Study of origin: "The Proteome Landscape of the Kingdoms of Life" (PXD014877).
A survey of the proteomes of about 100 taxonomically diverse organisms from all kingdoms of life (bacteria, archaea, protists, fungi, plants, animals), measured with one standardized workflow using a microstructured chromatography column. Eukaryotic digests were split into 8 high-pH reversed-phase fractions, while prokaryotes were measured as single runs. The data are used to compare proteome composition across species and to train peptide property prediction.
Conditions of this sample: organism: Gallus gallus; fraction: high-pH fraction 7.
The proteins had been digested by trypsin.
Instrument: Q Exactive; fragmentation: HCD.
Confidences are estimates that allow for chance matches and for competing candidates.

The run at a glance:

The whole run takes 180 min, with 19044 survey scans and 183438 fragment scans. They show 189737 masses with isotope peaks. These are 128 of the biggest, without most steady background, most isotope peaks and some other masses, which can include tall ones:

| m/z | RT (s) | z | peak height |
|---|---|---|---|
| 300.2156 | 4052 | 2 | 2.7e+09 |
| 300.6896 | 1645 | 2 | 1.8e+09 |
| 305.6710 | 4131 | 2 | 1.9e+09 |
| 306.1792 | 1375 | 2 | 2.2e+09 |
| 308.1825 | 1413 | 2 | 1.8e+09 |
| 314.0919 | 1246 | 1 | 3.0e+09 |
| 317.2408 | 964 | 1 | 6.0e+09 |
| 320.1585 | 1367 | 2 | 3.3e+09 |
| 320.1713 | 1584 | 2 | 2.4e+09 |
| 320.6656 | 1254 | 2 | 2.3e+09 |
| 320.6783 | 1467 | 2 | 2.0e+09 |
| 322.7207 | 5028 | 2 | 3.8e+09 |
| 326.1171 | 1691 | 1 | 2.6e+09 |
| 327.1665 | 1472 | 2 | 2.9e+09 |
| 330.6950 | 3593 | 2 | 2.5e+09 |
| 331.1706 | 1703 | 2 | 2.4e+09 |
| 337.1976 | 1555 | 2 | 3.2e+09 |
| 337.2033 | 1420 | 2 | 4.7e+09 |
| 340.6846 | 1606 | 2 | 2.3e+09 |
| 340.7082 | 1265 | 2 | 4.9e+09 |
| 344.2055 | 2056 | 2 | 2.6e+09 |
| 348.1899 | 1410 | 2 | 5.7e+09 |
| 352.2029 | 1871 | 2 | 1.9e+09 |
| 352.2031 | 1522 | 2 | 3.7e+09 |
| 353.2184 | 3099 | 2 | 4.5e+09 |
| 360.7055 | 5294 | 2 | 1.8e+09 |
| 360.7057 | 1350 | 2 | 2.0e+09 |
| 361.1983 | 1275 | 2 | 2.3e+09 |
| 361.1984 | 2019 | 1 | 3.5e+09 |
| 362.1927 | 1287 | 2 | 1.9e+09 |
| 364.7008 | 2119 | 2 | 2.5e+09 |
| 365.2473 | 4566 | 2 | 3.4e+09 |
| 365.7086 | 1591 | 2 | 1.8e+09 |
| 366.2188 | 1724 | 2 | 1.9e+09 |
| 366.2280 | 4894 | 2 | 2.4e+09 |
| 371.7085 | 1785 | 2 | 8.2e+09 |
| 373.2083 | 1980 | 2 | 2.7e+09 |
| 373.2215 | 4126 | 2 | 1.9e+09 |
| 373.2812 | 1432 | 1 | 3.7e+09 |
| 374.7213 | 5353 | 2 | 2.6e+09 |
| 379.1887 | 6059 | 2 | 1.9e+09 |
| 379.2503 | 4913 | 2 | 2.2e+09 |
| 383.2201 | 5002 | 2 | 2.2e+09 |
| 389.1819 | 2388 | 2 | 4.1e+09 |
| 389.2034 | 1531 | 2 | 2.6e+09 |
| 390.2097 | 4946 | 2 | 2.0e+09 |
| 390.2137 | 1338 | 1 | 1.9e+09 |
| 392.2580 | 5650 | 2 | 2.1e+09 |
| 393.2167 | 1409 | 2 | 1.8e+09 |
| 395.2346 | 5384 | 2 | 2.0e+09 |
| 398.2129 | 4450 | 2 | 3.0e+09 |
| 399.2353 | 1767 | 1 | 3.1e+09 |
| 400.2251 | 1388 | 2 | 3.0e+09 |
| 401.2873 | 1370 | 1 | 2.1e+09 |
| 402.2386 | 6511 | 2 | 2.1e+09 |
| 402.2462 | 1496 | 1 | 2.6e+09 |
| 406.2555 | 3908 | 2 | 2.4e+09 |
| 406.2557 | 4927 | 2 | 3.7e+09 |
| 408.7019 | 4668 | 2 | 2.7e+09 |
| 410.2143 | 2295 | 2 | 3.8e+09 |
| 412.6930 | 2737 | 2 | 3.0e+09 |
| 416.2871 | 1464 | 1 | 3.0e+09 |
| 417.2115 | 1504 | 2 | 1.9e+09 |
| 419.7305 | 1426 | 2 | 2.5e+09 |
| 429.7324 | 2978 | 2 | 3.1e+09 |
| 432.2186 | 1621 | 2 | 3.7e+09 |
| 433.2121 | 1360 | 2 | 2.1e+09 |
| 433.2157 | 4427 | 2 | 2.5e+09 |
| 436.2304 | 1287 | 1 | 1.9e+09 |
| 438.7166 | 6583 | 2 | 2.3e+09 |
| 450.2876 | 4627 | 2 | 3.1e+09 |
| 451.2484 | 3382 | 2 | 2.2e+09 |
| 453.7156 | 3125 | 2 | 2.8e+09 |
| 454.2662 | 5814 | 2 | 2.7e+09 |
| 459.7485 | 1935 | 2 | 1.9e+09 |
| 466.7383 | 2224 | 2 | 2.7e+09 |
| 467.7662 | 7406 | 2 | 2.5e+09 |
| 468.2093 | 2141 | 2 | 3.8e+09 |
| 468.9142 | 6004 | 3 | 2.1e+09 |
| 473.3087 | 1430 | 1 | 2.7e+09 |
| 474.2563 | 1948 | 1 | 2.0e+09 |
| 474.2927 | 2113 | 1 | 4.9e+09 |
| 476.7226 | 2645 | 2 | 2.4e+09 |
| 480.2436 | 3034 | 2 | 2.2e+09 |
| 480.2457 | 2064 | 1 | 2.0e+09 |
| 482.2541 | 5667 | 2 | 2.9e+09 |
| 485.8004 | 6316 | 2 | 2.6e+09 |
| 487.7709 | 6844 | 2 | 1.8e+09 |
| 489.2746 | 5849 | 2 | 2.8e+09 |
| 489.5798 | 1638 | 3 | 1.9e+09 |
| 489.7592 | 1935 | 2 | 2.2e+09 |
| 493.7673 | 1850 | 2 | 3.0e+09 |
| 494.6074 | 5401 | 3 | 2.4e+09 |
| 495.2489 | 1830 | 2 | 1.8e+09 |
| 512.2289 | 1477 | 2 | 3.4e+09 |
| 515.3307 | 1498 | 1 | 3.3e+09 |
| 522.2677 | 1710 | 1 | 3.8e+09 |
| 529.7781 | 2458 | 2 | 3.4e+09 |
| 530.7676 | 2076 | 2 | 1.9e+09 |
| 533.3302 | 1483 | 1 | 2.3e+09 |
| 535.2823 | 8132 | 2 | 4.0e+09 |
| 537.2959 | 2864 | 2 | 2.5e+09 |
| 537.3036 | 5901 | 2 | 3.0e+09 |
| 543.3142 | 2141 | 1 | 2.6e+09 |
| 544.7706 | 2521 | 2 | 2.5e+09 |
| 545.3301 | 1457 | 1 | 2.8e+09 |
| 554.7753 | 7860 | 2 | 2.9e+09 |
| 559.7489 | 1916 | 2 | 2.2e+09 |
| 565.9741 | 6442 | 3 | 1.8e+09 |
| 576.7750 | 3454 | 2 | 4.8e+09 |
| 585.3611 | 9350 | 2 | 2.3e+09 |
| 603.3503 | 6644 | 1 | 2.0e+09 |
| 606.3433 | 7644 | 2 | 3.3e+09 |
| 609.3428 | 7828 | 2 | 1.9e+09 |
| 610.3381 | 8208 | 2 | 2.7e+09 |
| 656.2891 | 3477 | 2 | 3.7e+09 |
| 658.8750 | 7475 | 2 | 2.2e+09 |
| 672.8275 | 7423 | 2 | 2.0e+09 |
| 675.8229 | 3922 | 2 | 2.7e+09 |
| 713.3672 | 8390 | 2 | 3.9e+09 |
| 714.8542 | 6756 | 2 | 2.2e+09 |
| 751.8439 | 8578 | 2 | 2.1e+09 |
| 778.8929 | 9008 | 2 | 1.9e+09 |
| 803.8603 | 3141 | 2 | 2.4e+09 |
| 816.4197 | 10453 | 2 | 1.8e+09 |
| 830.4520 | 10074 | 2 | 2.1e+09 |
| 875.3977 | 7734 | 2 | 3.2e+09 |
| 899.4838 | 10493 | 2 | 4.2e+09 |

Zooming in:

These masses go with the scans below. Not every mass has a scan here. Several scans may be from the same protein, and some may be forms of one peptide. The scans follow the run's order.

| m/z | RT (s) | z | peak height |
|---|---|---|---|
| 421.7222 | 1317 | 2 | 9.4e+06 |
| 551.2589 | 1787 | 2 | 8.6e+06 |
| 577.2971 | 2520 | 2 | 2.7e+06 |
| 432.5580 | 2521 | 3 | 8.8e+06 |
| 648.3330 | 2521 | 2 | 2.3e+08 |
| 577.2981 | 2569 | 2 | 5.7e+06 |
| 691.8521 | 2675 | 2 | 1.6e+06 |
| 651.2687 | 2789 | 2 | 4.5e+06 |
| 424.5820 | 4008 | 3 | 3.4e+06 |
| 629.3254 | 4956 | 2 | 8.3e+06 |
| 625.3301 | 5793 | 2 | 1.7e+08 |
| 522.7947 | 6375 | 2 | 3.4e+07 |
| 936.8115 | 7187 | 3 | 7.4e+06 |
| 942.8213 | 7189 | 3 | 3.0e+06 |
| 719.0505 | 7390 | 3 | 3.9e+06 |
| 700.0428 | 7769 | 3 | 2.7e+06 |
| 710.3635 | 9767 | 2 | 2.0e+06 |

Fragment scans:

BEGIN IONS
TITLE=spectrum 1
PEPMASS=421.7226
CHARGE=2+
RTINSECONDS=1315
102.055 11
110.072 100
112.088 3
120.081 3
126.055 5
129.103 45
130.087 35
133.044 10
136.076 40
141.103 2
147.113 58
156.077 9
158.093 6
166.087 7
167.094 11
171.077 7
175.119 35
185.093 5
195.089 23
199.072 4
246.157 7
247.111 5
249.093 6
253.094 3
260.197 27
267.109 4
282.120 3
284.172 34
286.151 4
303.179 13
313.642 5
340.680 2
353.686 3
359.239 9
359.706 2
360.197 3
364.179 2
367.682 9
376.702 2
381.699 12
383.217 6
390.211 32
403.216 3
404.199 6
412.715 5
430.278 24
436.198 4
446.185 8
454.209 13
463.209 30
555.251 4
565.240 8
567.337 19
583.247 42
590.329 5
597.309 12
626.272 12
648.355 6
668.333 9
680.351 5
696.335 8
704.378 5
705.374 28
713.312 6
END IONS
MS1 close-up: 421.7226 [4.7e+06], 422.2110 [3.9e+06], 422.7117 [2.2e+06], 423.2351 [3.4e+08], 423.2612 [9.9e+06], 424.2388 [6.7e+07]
Sequence: HGSTAELK [high, 99%]
Protein: Semaphorin-4D (SEMA4D, A0A8V0Y4Y4)
What each peak is: immonium H at 110.072 | y1 at 147.113 | y1-H2O at 129.103 | b6 at 583.247 | y1-NH3 at 130.087 | y7 at 705.374 | y2 at 260.197 | b2 at 195.089 | b5 at 454.209 | a2 at 167.094 | immonium E at 102.055 | a7 at 668.333 | b6-H2O at 565.240 | b7 at 696.335 | y6 at 648.355 | prec-H2O 2+ at 412.715 | a6 at 555.251 | b5-H2O at 436.198 | b3 at 282.120

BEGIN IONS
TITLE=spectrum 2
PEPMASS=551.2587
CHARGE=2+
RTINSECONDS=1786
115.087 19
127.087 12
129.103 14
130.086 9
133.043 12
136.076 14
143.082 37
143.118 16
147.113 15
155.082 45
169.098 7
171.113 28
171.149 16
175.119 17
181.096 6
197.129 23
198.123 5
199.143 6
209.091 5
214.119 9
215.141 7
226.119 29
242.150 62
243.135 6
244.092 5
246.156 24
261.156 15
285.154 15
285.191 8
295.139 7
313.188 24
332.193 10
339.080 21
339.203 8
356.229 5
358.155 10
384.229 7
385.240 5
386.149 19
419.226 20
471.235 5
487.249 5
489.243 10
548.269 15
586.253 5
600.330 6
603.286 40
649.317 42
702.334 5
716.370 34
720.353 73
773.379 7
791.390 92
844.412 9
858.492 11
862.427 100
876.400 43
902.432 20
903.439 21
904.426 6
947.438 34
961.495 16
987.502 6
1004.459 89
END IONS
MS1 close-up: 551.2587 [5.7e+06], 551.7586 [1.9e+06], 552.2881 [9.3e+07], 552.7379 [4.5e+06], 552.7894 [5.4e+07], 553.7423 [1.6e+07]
Sequence: PGAC(+57.02)INNEAR [high, 99%]
Protein: Semaphorin-4D (SEMA4D, A0A8V0Y4Y4)
What each peak is: y9 at 1004.459 | b2 at 155.082 | y7 at 876.400 | y5 at 603.286 | y6 at 716.370 | y8 at 947.438 | b3 at 226.119 | y2 at 246.156 | b4 at 386.149 | y1 at 175.119 | a2 at 127.087 | immonium C(cam) at 133.043 | a4 at 358.155 | y4 at 489.243 | y4-H2O at 471.235 | y5-NH3 at 586.253 | a3 at 198.123

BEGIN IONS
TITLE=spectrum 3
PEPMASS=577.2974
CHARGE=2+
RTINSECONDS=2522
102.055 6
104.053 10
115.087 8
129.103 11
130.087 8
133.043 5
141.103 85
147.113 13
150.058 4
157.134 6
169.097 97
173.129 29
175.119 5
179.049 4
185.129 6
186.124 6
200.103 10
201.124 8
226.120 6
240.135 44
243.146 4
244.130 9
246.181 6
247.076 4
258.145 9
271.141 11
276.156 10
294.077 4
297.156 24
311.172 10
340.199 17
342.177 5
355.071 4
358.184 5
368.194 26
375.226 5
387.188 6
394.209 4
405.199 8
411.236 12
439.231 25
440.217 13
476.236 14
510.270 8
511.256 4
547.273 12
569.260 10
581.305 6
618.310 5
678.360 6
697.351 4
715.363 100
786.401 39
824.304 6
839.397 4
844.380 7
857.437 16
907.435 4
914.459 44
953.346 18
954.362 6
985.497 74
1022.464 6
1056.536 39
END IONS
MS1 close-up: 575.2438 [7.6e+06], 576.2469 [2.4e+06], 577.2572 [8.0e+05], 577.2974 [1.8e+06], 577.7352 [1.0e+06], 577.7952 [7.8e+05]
Sequence: PAAGAAPAAAEEK [high, 99%]
Protein: Large ribosomal subunit protein P2 (RPLP2, A0A1D5PMT8)
What each peak is: y7 at 715.363 | b2 at 169.097 | a2 at 141.103 | y11 at 985.497 | y10 at 914.459 | b3 at 240.135 | y8 at 786.401 | y12 at 1056.536 | b5 at 368.194 | b6 at 439.231 | b4 at 297.156 | a5 at 340.199 | y9 at 857.437 | y4 at 476.236 | int. PAAAE at 440.217 | y1 at 147.113 | a6 at 411.236 | y5 at 547.273 | y1-H2O at 129.103 | int. AAGA at 271.141 | int. AAG at 200.103 | int. PAAAEE at 569.260 | y2 at 276.156 | int. AAPA at 311.172 | y2-H2O at 258.145 | y3 at 405.199 | y1-NH3 at 130.087 | immonium E at 102.055 | b9 at 678.360 | y3-H2O at 387.188 | y7 2+ at 358.184 | y6 at 618.310 | y7-H2O at 697.351

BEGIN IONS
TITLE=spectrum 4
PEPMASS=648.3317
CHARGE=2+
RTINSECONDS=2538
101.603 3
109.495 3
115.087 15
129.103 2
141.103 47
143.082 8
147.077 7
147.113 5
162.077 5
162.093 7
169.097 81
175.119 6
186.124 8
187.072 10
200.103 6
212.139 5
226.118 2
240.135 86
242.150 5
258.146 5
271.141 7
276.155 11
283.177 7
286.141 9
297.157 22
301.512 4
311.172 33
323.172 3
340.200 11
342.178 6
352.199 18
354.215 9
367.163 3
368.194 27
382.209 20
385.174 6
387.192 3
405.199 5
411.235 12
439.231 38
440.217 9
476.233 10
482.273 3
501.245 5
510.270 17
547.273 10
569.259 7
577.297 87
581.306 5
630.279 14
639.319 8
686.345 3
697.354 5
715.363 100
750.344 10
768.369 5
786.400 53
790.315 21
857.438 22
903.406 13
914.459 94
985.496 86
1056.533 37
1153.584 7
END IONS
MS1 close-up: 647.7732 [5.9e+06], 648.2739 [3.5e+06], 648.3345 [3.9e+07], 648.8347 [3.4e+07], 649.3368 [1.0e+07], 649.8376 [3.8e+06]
Compared with scan 3, this peptide measures about 142.07 Da heavier. The two peak together, so the shorter may have broken off the longer in the ion source. The peaks in common include that scan's y4, y5, y7, y8, y9, y10, y11 and y12. Shifted by that mass: scan 3's b2 to 311.172 (b4 here), b3 to 382.209 (b5 here), b4 to 439.231 (b6 here), b5 to 510.270 (b7 here), b6 to 581.306 (b8 here).
Sequence: AAPAAGAAPAAAEEK [high, 99%]
Protein: Large ribosomal subunit protein P2 (RPLP2, A0A1D5PMT8)
What each peak is: y7 at 715.363 | y10 at 914.459 | y13 2+ at 577.297 | b3 at 240.135 | y11 at 985.496 | int. AP at 169.097 | y8 at 786.400 | int. AP-CO at 141.103 | b6 at 439.231 | y12 at 1056.533 | b4 at 311.172 | int. PAAGA at 368.194 | int. PAAG at 297.157 | y9 at 857.438 | b5 at 382.209 | b7 at 510.270 | a2 at 115.087 | a6 at 411.235 | y2 at 276.155 | y4 at 476.233 | y5 at 547.273 | int. PAAAE at 440.217 | a5 at 354.215 | b2 at 143.082 | int. PAAAEE at 569.259 | int. AAGA at 271.141 | a4 at 283.177 | y13 at 1153.584 | int. AAG at 200.103 | y2-H2O at 258.146 | y1 at 147.113 | y3 at 405.199 | b8 at 581.306 | a3 at 212.139 | y7-H2O at 697.354 | a7 at 482.273 | y3-H2O at 387.192 | y1-H2O at 129.103

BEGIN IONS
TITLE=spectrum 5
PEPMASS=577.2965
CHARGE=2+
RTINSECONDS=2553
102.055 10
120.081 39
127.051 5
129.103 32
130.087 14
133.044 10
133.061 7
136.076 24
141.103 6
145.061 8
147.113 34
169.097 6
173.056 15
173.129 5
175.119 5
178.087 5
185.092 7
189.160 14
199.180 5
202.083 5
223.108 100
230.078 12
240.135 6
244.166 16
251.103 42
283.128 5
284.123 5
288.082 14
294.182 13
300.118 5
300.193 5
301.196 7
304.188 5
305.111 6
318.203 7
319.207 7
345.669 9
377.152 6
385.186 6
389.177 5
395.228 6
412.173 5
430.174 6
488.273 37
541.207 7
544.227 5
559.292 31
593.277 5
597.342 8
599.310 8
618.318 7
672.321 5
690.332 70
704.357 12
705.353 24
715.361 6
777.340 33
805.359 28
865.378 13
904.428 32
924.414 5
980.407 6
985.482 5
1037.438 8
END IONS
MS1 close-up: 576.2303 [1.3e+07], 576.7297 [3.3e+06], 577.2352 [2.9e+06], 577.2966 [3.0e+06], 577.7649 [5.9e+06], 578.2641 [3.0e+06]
The same precursor as scan 3. Recurring here: that scan's b2, b3, y1, y6 and y7.
Sequence: PAAGAAPAAAEEK [medium, 70%]
Protein: Large ribosomal subunit protein P2 (RPLP2, A0A1D5PMT8), if the peptide is right
What each peak is: y1 at 147.113 | y1-H2O at 129.103 | y1-NH3 at 130.087 | immonium E at 102.055 | y6 at 618.318 | y8-NH3 2+ at 385.186 | y7 at 715.361 | a2 at 141.103 | b3 at 240.135 | b2 at 169.097

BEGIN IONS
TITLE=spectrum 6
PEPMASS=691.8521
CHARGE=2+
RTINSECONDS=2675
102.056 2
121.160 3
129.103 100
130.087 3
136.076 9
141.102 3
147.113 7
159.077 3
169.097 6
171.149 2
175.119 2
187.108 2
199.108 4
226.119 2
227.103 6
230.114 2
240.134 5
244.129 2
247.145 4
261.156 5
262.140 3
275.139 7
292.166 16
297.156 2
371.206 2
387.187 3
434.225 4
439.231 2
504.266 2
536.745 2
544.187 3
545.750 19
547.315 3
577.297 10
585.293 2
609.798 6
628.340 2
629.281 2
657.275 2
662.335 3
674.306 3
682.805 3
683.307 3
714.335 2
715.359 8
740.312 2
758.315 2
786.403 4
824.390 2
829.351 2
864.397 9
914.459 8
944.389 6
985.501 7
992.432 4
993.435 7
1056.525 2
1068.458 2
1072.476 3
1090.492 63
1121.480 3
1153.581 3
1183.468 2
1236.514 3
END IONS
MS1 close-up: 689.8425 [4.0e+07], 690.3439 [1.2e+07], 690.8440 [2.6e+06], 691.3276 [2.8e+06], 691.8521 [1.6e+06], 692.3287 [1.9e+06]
Against scan 4, this peptide measures about 87.04 Da heavier. The peaks in common include that scan's y1, y7, y8, y10, y11, y12, y13 and y13 2+.
Sequence: SAAPAAGAAPAAAEEK [fairly high, 90%]
Protein: Large ribosomal subunit protein P2 (RPLP2, A0A1D5PMT8)
What each peak is: y1-H2O at 129.103 | y13 2+ at 577.297 | y10 at 914.459 | y7 at 715.359 | y11 at 985.501 | y1 at 147.113 | y8 at 786.403 | y1-NH3 at 130.087 | b2 at 159.077 | y13 at 1153.581 | y3-H2O at 387.187 | immonium E at 102.056 | y12 at 1056.525 | b3 at 230.114

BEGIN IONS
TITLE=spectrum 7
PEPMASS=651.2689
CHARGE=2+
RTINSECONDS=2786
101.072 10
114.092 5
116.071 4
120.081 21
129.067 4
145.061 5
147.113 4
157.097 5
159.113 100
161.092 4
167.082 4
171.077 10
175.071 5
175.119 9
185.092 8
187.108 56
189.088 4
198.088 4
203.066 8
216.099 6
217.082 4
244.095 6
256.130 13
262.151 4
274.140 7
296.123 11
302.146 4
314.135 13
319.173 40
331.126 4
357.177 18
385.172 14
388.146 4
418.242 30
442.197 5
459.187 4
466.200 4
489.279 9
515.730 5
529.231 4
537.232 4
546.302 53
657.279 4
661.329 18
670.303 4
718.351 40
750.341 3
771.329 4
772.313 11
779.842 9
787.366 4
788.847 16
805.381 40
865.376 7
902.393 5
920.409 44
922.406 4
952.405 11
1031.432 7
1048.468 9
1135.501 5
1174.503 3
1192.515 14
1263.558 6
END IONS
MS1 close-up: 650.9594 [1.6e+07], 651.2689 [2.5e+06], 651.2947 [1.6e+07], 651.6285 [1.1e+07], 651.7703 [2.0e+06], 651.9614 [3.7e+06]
Sequence: SDFSDC(+57.02)EQSVK [low, 60%]
Protein: Semaphorin-4D (SEMA4D, A0A8V0Y4Y4), if the peptide is right
What each peak is: immonium F at 120.081 | y8 at 952.405 | immonium Q at 101.072 | b2 at 203.066 | y7 at 865.376 | a2 at 175.071 | y1 at 147.113 | y6 at 750.341

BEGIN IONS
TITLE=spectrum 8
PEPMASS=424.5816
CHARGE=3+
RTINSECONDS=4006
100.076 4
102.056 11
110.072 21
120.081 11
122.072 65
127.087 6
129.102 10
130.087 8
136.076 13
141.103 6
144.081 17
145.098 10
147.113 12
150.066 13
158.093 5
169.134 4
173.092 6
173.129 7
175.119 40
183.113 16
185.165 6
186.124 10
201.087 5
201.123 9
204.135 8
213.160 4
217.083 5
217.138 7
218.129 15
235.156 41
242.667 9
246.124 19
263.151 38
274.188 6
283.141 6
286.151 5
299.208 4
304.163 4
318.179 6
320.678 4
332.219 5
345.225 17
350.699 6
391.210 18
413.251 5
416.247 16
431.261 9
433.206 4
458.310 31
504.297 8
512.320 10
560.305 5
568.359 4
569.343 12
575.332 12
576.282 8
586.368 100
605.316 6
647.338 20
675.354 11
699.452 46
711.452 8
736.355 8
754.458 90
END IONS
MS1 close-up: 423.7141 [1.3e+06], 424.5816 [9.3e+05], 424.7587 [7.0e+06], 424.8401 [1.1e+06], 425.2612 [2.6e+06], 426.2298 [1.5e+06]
Sequence: LNK(+57.02)VISELNGK [very low, 30%] / (+57.02)-LNKVISELNGK [very low, 5%]
Same sequence; the site is what is uncertain.
Protein: Large ribosomal subunit protein P2 (RPLP2, A0A1D5PMT8), if the peptide is right
What each peak is (first sequence): y6 at 647.338 | y1 at 147.113 | immonium E at 102.056 | y2-H2O at 186.124 | y1-H2O at 129.102 | b4 at 512.320 | y4 at 431.261 | y2 at 204.135 | y1-NH3 at 130.087 | y3 at 318.179 | y5 at 560.305 | b3 at 413.251

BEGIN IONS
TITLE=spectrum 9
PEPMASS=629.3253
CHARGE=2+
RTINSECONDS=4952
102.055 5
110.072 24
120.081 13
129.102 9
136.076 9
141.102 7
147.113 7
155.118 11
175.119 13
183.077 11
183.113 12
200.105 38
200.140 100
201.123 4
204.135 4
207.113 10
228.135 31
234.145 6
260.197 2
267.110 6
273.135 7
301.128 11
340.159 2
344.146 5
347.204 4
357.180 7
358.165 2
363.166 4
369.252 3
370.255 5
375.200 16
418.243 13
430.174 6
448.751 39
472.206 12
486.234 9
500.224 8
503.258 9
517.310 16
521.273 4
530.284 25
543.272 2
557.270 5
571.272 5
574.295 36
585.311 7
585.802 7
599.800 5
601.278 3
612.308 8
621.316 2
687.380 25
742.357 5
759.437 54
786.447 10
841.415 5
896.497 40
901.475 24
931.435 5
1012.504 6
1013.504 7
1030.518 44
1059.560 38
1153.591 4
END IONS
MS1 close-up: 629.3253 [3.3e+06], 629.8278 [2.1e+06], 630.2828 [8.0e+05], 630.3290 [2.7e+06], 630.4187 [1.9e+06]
Sequence: NIEDVIAQGNGK [high, 99%]
Protein: Large ribosomal subunit protein P2 (RPLP2, A0A1D5PMT8)
What each peak is: a2 at 200.140 | y10 at 1030.518 | int. AQ at 200.105 | y6 at 574.295 | b2 at 228.135 | y7 at 687.380 | y9 at 901.475 | y4 at 375.200 | b4 at 472.206 | y8 at 786.447 | y1-H2O at 129.102 | y5 at 503.258 | y5-NH3 at 486.234 | b3 at 357.180 | y1 at 147.113 | y10-H2O M+1 at 1013.504 | y10-H2O at 1012.504 | b5 at 571.272 | int. EDV at 344.146 | immonium E at 102.055 | y6-NH3 at 557.270 | y2 at 204.135

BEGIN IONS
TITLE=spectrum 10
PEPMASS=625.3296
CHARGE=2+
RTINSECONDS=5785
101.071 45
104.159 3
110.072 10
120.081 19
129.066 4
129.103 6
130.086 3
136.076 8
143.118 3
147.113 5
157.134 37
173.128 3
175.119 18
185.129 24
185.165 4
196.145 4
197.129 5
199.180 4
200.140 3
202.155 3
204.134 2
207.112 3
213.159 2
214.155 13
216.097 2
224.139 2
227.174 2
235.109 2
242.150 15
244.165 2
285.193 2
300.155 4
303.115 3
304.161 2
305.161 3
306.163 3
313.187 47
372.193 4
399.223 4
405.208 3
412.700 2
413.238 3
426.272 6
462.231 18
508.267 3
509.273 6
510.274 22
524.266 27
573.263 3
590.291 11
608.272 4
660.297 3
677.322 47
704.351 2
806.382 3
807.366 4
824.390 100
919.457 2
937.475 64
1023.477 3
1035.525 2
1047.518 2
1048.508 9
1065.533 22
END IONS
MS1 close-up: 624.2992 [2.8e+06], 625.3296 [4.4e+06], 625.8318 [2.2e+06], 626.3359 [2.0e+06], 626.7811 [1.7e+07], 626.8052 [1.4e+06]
Sequence: ALQIFSQGTER [high, 99%]
Protein: Nucleoporin 160 (RCJMB04_1d22, Q5ZMT2)
What each peak is: y7 at 824.390 | y8 at 937.475 | y6 at 677.322 | b3 at 313.187 | immonium Q at 101.071 | a2 at 157.134 | y9-H2O 2+ at 524.266 | b2 at 185.129 | y9 at 1065.533 | immonium F at 120.081 | y1 at 175.119 | y4 at 462.231 | int. LQ at 242.150 | int. LQ-CO at 214.155 | y5 at 590.291 | y9-NH3 at 1048.508 | b4 at 426.272 | y7-NH3 at 807.366 | y7-H2O at 806.382 | y5-NH3 at 573.263 | y6-NH3 at 660.297 | int. FS-CO at 207.112 | y3 at 405.208 | a3 at 285.193 | int. SQ at 216.097 | y8-H2O at 919.457 | int. FS at 235.109 | y2 at 304.161 | y7 2+ at 412.700 | y9-H2O at 1047.518

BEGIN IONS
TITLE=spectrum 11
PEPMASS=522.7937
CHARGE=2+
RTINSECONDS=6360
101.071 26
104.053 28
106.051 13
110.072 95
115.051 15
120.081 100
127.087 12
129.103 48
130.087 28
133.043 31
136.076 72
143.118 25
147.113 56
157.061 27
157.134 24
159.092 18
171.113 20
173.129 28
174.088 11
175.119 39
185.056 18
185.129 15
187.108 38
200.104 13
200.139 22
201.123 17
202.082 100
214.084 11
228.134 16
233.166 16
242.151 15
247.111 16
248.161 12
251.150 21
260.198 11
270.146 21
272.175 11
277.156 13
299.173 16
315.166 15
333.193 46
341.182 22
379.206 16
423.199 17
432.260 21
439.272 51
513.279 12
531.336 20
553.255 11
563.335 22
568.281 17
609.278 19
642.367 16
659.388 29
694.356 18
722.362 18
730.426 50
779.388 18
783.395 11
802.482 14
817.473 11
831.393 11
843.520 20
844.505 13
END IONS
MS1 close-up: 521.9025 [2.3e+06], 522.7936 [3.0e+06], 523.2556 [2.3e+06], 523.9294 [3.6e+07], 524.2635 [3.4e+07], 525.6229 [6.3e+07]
Sequence: SNLAQVVWK [high, 99%]
Protein: Semaphorin-4D (SEMA4D, A0A8V0Y4Y4)
What each peak is: b2 at 202.082 | y1 at 147.113 | y6 at 730.426 | y1-H2O at 129.103 | y2 at 333.193 | y5 at 659.388 | y1-NH3 at 130.087 | immonium Q at 101.071 | y3 at 432.260 | y4 at 531.336 | immonium W at 159.092 | b2-NH3 at 185.056 | int. NLA at 299.173 | y5-NH3 at 642.367 | b3 at 315.166 | int. QVVW at 513.279 | a2 at 174.088

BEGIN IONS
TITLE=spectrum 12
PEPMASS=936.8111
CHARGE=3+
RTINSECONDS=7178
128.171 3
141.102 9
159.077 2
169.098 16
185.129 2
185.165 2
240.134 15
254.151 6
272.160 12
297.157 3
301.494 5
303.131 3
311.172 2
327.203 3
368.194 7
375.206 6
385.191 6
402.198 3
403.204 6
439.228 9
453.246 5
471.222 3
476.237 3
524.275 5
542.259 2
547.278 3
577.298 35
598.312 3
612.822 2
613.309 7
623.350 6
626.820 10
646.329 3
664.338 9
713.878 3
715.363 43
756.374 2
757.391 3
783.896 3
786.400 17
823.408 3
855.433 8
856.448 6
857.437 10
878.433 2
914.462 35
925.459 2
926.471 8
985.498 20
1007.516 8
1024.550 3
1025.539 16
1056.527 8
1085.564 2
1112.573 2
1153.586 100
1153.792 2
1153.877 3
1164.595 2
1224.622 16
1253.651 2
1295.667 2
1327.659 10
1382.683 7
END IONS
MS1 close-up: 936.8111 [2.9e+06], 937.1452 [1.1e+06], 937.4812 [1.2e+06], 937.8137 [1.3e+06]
Compared with scan 6, this peptide measures about 1425.72 Da heavier. The peaks in common include scan 6's y7, y8, y10, y11, y12, y13 and y13 2+.
Sequence: LASMPAGGAVAVSTGGVSAAPAAGAAPAAAEEK [high, 99%]
Protein: Large ribosomal subunit protein P2 (RPLP2, A0A1D5PMT8)
What each peak is: y13 at 1153.586 | y7 at 715.363 | y10 at 914.462 | y13 2+ at 577.298 | y11 at 985.498 | y8 at 786.400 | b12 at 1025.539 | int. PA at 169.098 | y14 at 1224.622 | int. AAP at 240.134 | b3 at 272.160 | b16 at 1327.659 | y9 at 857.437 | int. PAAGAA at 439.228 | int. PA-CO at 141.102 | b10 at 855.433 | b12-H2O at 1007.516 | y12 at 1056.527 | b11 at 926.471 | int. PAAGA at 368.194 | y16 at 1382.683 | b3-H2O at 254.151 | b4-H2O at 385.191 | a4 at 375.206 | b4 at 403.204 | int. PAGGAV at 453.246 | int. PAAG at 297.157 | y4 at 476.237 | int. STGG at 303.131 | y5 at 547.278 | int. AS at 159.077 | y15 at 1295.667 | y14 2+ at 612.822 | int. AAPA at 311.172 | b9 at 756.374 | b13 at 1112.573 | b2 at 185.129

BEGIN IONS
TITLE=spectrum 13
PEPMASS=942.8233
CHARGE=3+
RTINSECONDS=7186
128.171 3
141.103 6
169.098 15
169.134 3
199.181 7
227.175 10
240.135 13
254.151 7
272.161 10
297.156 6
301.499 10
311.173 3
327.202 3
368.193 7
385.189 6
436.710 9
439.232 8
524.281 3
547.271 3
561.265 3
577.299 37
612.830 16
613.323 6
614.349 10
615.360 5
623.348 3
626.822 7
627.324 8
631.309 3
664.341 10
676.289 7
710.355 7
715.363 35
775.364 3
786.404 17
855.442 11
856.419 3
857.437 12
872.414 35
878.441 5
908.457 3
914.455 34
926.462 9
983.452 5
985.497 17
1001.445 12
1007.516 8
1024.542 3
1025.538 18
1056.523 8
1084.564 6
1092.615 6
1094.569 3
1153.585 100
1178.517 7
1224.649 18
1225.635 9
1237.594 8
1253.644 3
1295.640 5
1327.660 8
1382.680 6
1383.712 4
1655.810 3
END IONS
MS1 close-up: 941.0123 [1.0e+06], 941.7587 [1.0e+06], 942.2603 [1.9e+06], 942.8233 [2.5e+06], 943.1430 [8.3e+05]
Sequence: LASM(+15.99)PAGGAVAVSTGGVSAAPAAGAAPAAAEEK picked at isotope +2 [fairly high, 90%]
Protein: Large ribosomal subunit protein P2 (RPLP2, A0A1D5PMT8)
What each peak is: y13 at 1153.585 | y13 2+ at 577.299 | y7 at 715.363 | y10 at 914.455 | y11 at 985.497 | y8 at 786.404 | int. PA at 169.098 | int. AAP at 240.135 | y9 at 857.437 | b3 at 272.161 | int. PAAGAA at 439.232 | y12 at 1056.523 | b3-H2O at 254.151 | int. PAAGA at 368.193 | int. PAAG at 297.156 | int. PA-CO at 141.103 | y8-NH3 2+ at 385.189 | y16 at 1382.680 | y15 at 1295.640 | int. AAPA at 311.173 | y5 at 547.271

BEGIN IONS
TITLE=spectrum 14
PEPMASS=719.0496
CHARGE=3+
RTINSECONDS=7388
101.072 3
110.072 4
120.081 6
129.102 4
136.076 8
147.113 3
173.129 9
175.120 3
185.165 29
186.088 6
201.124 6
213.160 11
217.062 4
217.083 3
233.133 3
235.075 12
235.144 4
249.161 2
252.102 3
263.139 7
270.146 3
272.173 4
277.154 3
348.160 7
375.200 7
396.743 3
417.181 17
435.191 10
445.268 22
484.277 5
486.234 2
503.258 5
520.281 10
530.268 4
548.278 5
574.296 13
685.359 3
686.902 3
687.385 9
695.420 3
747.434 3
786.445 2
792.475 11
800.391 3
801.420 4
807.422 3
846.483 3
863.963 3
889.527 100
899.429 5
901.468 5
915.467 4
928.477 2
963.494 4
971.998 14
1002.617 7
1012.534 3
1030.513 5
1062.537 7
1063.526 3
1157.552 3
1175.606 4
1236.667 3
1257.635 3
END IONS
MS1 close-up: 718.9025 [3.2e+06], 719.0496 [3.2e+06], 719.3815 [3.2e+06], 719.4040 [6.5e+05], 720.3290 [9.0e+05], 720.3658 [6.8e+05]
Relative to scan 9, this peptide measures about 897.49 Da heavier. Shared peaks include scan 9's y1, y4, y5, y6, y7, y8, y9 and y10.
Sequence: VISELNGK(+57.02)NIEDVIAQGNGK [medium, 70%]
Protein: Large ribosomal subunit protein P2 (RPLP2, A0A1D5PMT8), if the peptide is right
What each peak is: a2 at 185.165 | y18 2+ at 971.998 | y6 at 574.296 | b2 at 213.160 | y7 at 687.385 | y4 at 375.200 | y10 at 1030.513 | y9 at 901.468 | y5 at 503.258 | y1-H2O at 129.102 | y18-NH3 2+ at 963.494 | y1 at 147.113 | b9 at 1012.534 | b11-H2O at 1236.667 | y12 at 1257.635 | y15 2+ at 807.422 | b12 2+ at 685.359 | y16 2+ at 863.963 | immonium Q at 101.072 | y5-NH3 at 486.234 | y8 at 786.445 | y17 2+ at 928.477

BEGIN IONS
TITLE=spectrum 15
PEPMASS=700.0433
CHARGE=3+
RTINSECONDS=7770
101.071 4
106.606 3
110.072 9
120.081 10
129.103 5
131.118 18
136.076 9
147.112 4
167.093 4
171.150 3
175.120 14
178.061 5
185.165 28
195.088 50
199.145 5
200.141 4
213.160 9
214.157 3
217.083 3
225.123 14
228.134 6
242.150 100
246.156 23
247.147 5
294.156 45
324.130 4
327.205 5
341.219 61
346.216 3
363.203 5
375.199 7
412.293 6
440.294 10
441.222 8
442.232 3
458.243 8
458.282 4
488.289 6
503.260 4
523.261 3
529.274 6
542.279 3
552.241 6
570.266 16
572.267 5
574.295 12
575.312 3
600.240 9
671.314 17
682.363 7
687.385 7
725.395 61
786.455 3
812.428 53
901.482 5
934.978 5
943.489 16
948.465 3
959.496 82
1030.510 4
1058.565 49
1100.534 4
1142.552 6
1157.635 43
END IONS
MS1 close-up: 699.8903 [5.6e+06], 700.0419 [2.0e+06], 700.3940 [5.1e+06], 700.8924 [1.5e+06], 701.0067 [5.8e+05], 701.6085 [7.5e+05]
Compared with scan 9, this peptide measures about 840.47 Da heavier. Shared peaks include scan 9's y1, y4, y5, y6, y7, y8, y9 and y10.
Sequence: VISELNGKNIEDVIAQGNGK [fairly high, 90%]
Protein: Large ribosomal subunit protein P2 (RPLP2, A0A1D5PMT8)
What each peak is: a2 at 185.165 | y18 2+ at 943.489 | y6 at 574.295 | b2 at 213.160 | y7 at 687.385 | y4 at 375.199 | y1-H2O at 129.103 | y18-NH3 2+ at 934.978 | y9 at 901.482 | y1 at 147.112 | immonium Q at 101.071 | y10 at 1030.510 | y5 at 503.260 | y8 at 786.455 | y9-H2O 2+ at 442.232
Another precursor seems to contribute: LQVVFSPVAPDAR/2 at m/z 699.89, with y1 at 175.120 | b2 at 242.150 | y2 at 246.156 | b3 at 341.219 | y5 at 529.274 | y7 at 725.395 | y8 at 812.428 | y9 at 959.496 | y10 at 1058.565 | y11 at 1157.635

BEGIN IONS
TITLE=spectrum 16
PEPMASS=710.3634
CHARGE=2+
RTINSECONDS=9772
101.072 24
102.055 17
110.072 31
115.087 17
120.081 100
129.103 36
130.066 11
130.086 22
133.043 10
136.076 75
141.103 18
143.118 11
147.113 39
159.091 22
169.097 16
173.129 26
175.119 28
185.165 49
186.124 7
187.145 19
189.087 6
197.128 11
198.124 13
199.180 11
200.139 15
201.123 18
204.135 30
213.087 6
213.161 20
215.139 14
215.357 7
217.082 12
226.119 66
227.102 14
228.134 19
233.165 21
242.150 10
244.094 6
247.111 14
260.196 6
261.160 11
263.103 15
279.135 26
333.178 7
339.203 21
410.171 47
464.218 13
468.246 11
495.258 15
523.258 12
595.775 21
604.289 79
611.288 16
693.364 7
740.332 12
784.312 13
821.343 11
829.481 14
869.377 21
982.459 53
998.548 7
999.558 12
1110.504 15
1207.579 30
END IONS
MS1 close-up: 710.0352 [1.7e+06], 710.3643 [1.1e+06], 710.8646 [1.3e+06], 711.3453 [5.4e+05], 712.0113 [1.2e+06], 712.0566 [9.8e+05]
Sequence: VLPQLEEFMEGK [high, 99%]
Protein: Chromosome 7 open reading frame 25 (C7orf25, A0A3Q3AZZ9)
What each peak is: immonium F at 120.081 | y10 2+ at 604.289 | y8 at 982.459 | a2 at 185.165 | y1 at 147.113 | y1-H2O at 129.103 | y2 at 204.135 | y10 at 1207.579 | immonium Q at 101.072 | y1-NH3 at 130.086 | y7 at 869.377 | y10-NH3 2+ at 595.775 | int. LPQ at 339.203 | b2 at 213.161 | immonium E at 102.055 | y5 at 611.288 | y4 at 464.218 | y6 at 740.332 | int. PQLE at 468.246 | y3 at 333.178 | y2-H2O at 186.124

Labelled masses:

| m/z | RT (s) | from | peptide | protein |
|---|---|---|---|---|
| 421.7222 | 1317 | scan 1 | HGSTAELK | SEMA4D |
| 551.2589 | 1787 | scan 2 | PGAC(+57.02)INNEAR | SEMA4D |
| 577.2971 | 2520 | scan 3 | PAAGAAPAAAEEK | RPLP2 |
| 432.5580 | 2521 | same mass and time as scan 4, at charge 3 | AAPAAGAAPAAAEEK | RPLP2 |
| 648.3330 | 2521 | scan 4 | AAPAAGAAPAAAEEK | RPLP2 |
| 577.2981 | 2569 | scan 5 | PAAGAAPAAAEEK (uncertain) | RPLP2, if the peptide is right |
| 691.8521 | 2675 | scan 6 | SAAPAAGAAPAAAEEK | RPLP2 |
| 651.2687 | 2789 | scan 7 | SDFSDC(+57.02)EQSVK (uncertain) | SEMA4D, if the peptide is right |
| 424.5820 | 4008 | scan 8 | LNK(+57.02)VISELNGK (only a guess) | RPLP2, if the peptide is right |
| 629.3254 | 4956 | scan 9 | NIEDVIAQGNGK | RPLP2 |
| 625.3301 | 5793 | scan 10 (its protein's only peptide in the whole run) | ALQIFSQGTER | Nucleoporin 160 (Q5ZMT2) (rests on one peptide) |
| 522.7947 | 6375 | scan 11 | SNLAQVVWK | SEMA4D |
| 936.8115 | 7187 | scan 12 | LASMPAGGAVAVSTGGVSAAPAAGAAPAAAEEK | RPLP2 |
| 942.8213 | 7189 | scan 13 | LASM(+15.99)PAGGAVAVSTGGVSAAPAAGAAPAAAEEK picked at isotope +2 | RPLP2 |
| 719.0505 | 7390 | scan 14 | VISELNGK(+57.02)NIEDVIAQGNGK (uncertain) | RPLP2, if the peptide is right |
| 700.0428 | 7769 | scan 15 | VISELNGKNIEDVIAQGNGK | RPLP2 |
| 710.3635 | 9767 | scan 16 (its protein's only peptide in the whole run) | VLPQLEEFMEGK | C7orf25 (rests on one peptide) |

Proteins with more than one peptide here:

- Scans 1, 2 and 11: 3 peptides of Semaphorin-4D (SEMA4D, A0A8V0Y4Y4). These scans cover residues 393-402, 594-601 and 606-614 of its 885 residues. Scan 7 may belong here too.
- Scans 3, 4, 6, 9, 12, 13 and 15: 6 peptides of Large ribosomal subunit protein P2 (RPLP2, A0A1D5PMT8). These scans cover residues 42-94 of its 115 residues. Scans 5, 8 and 14 may belong here too.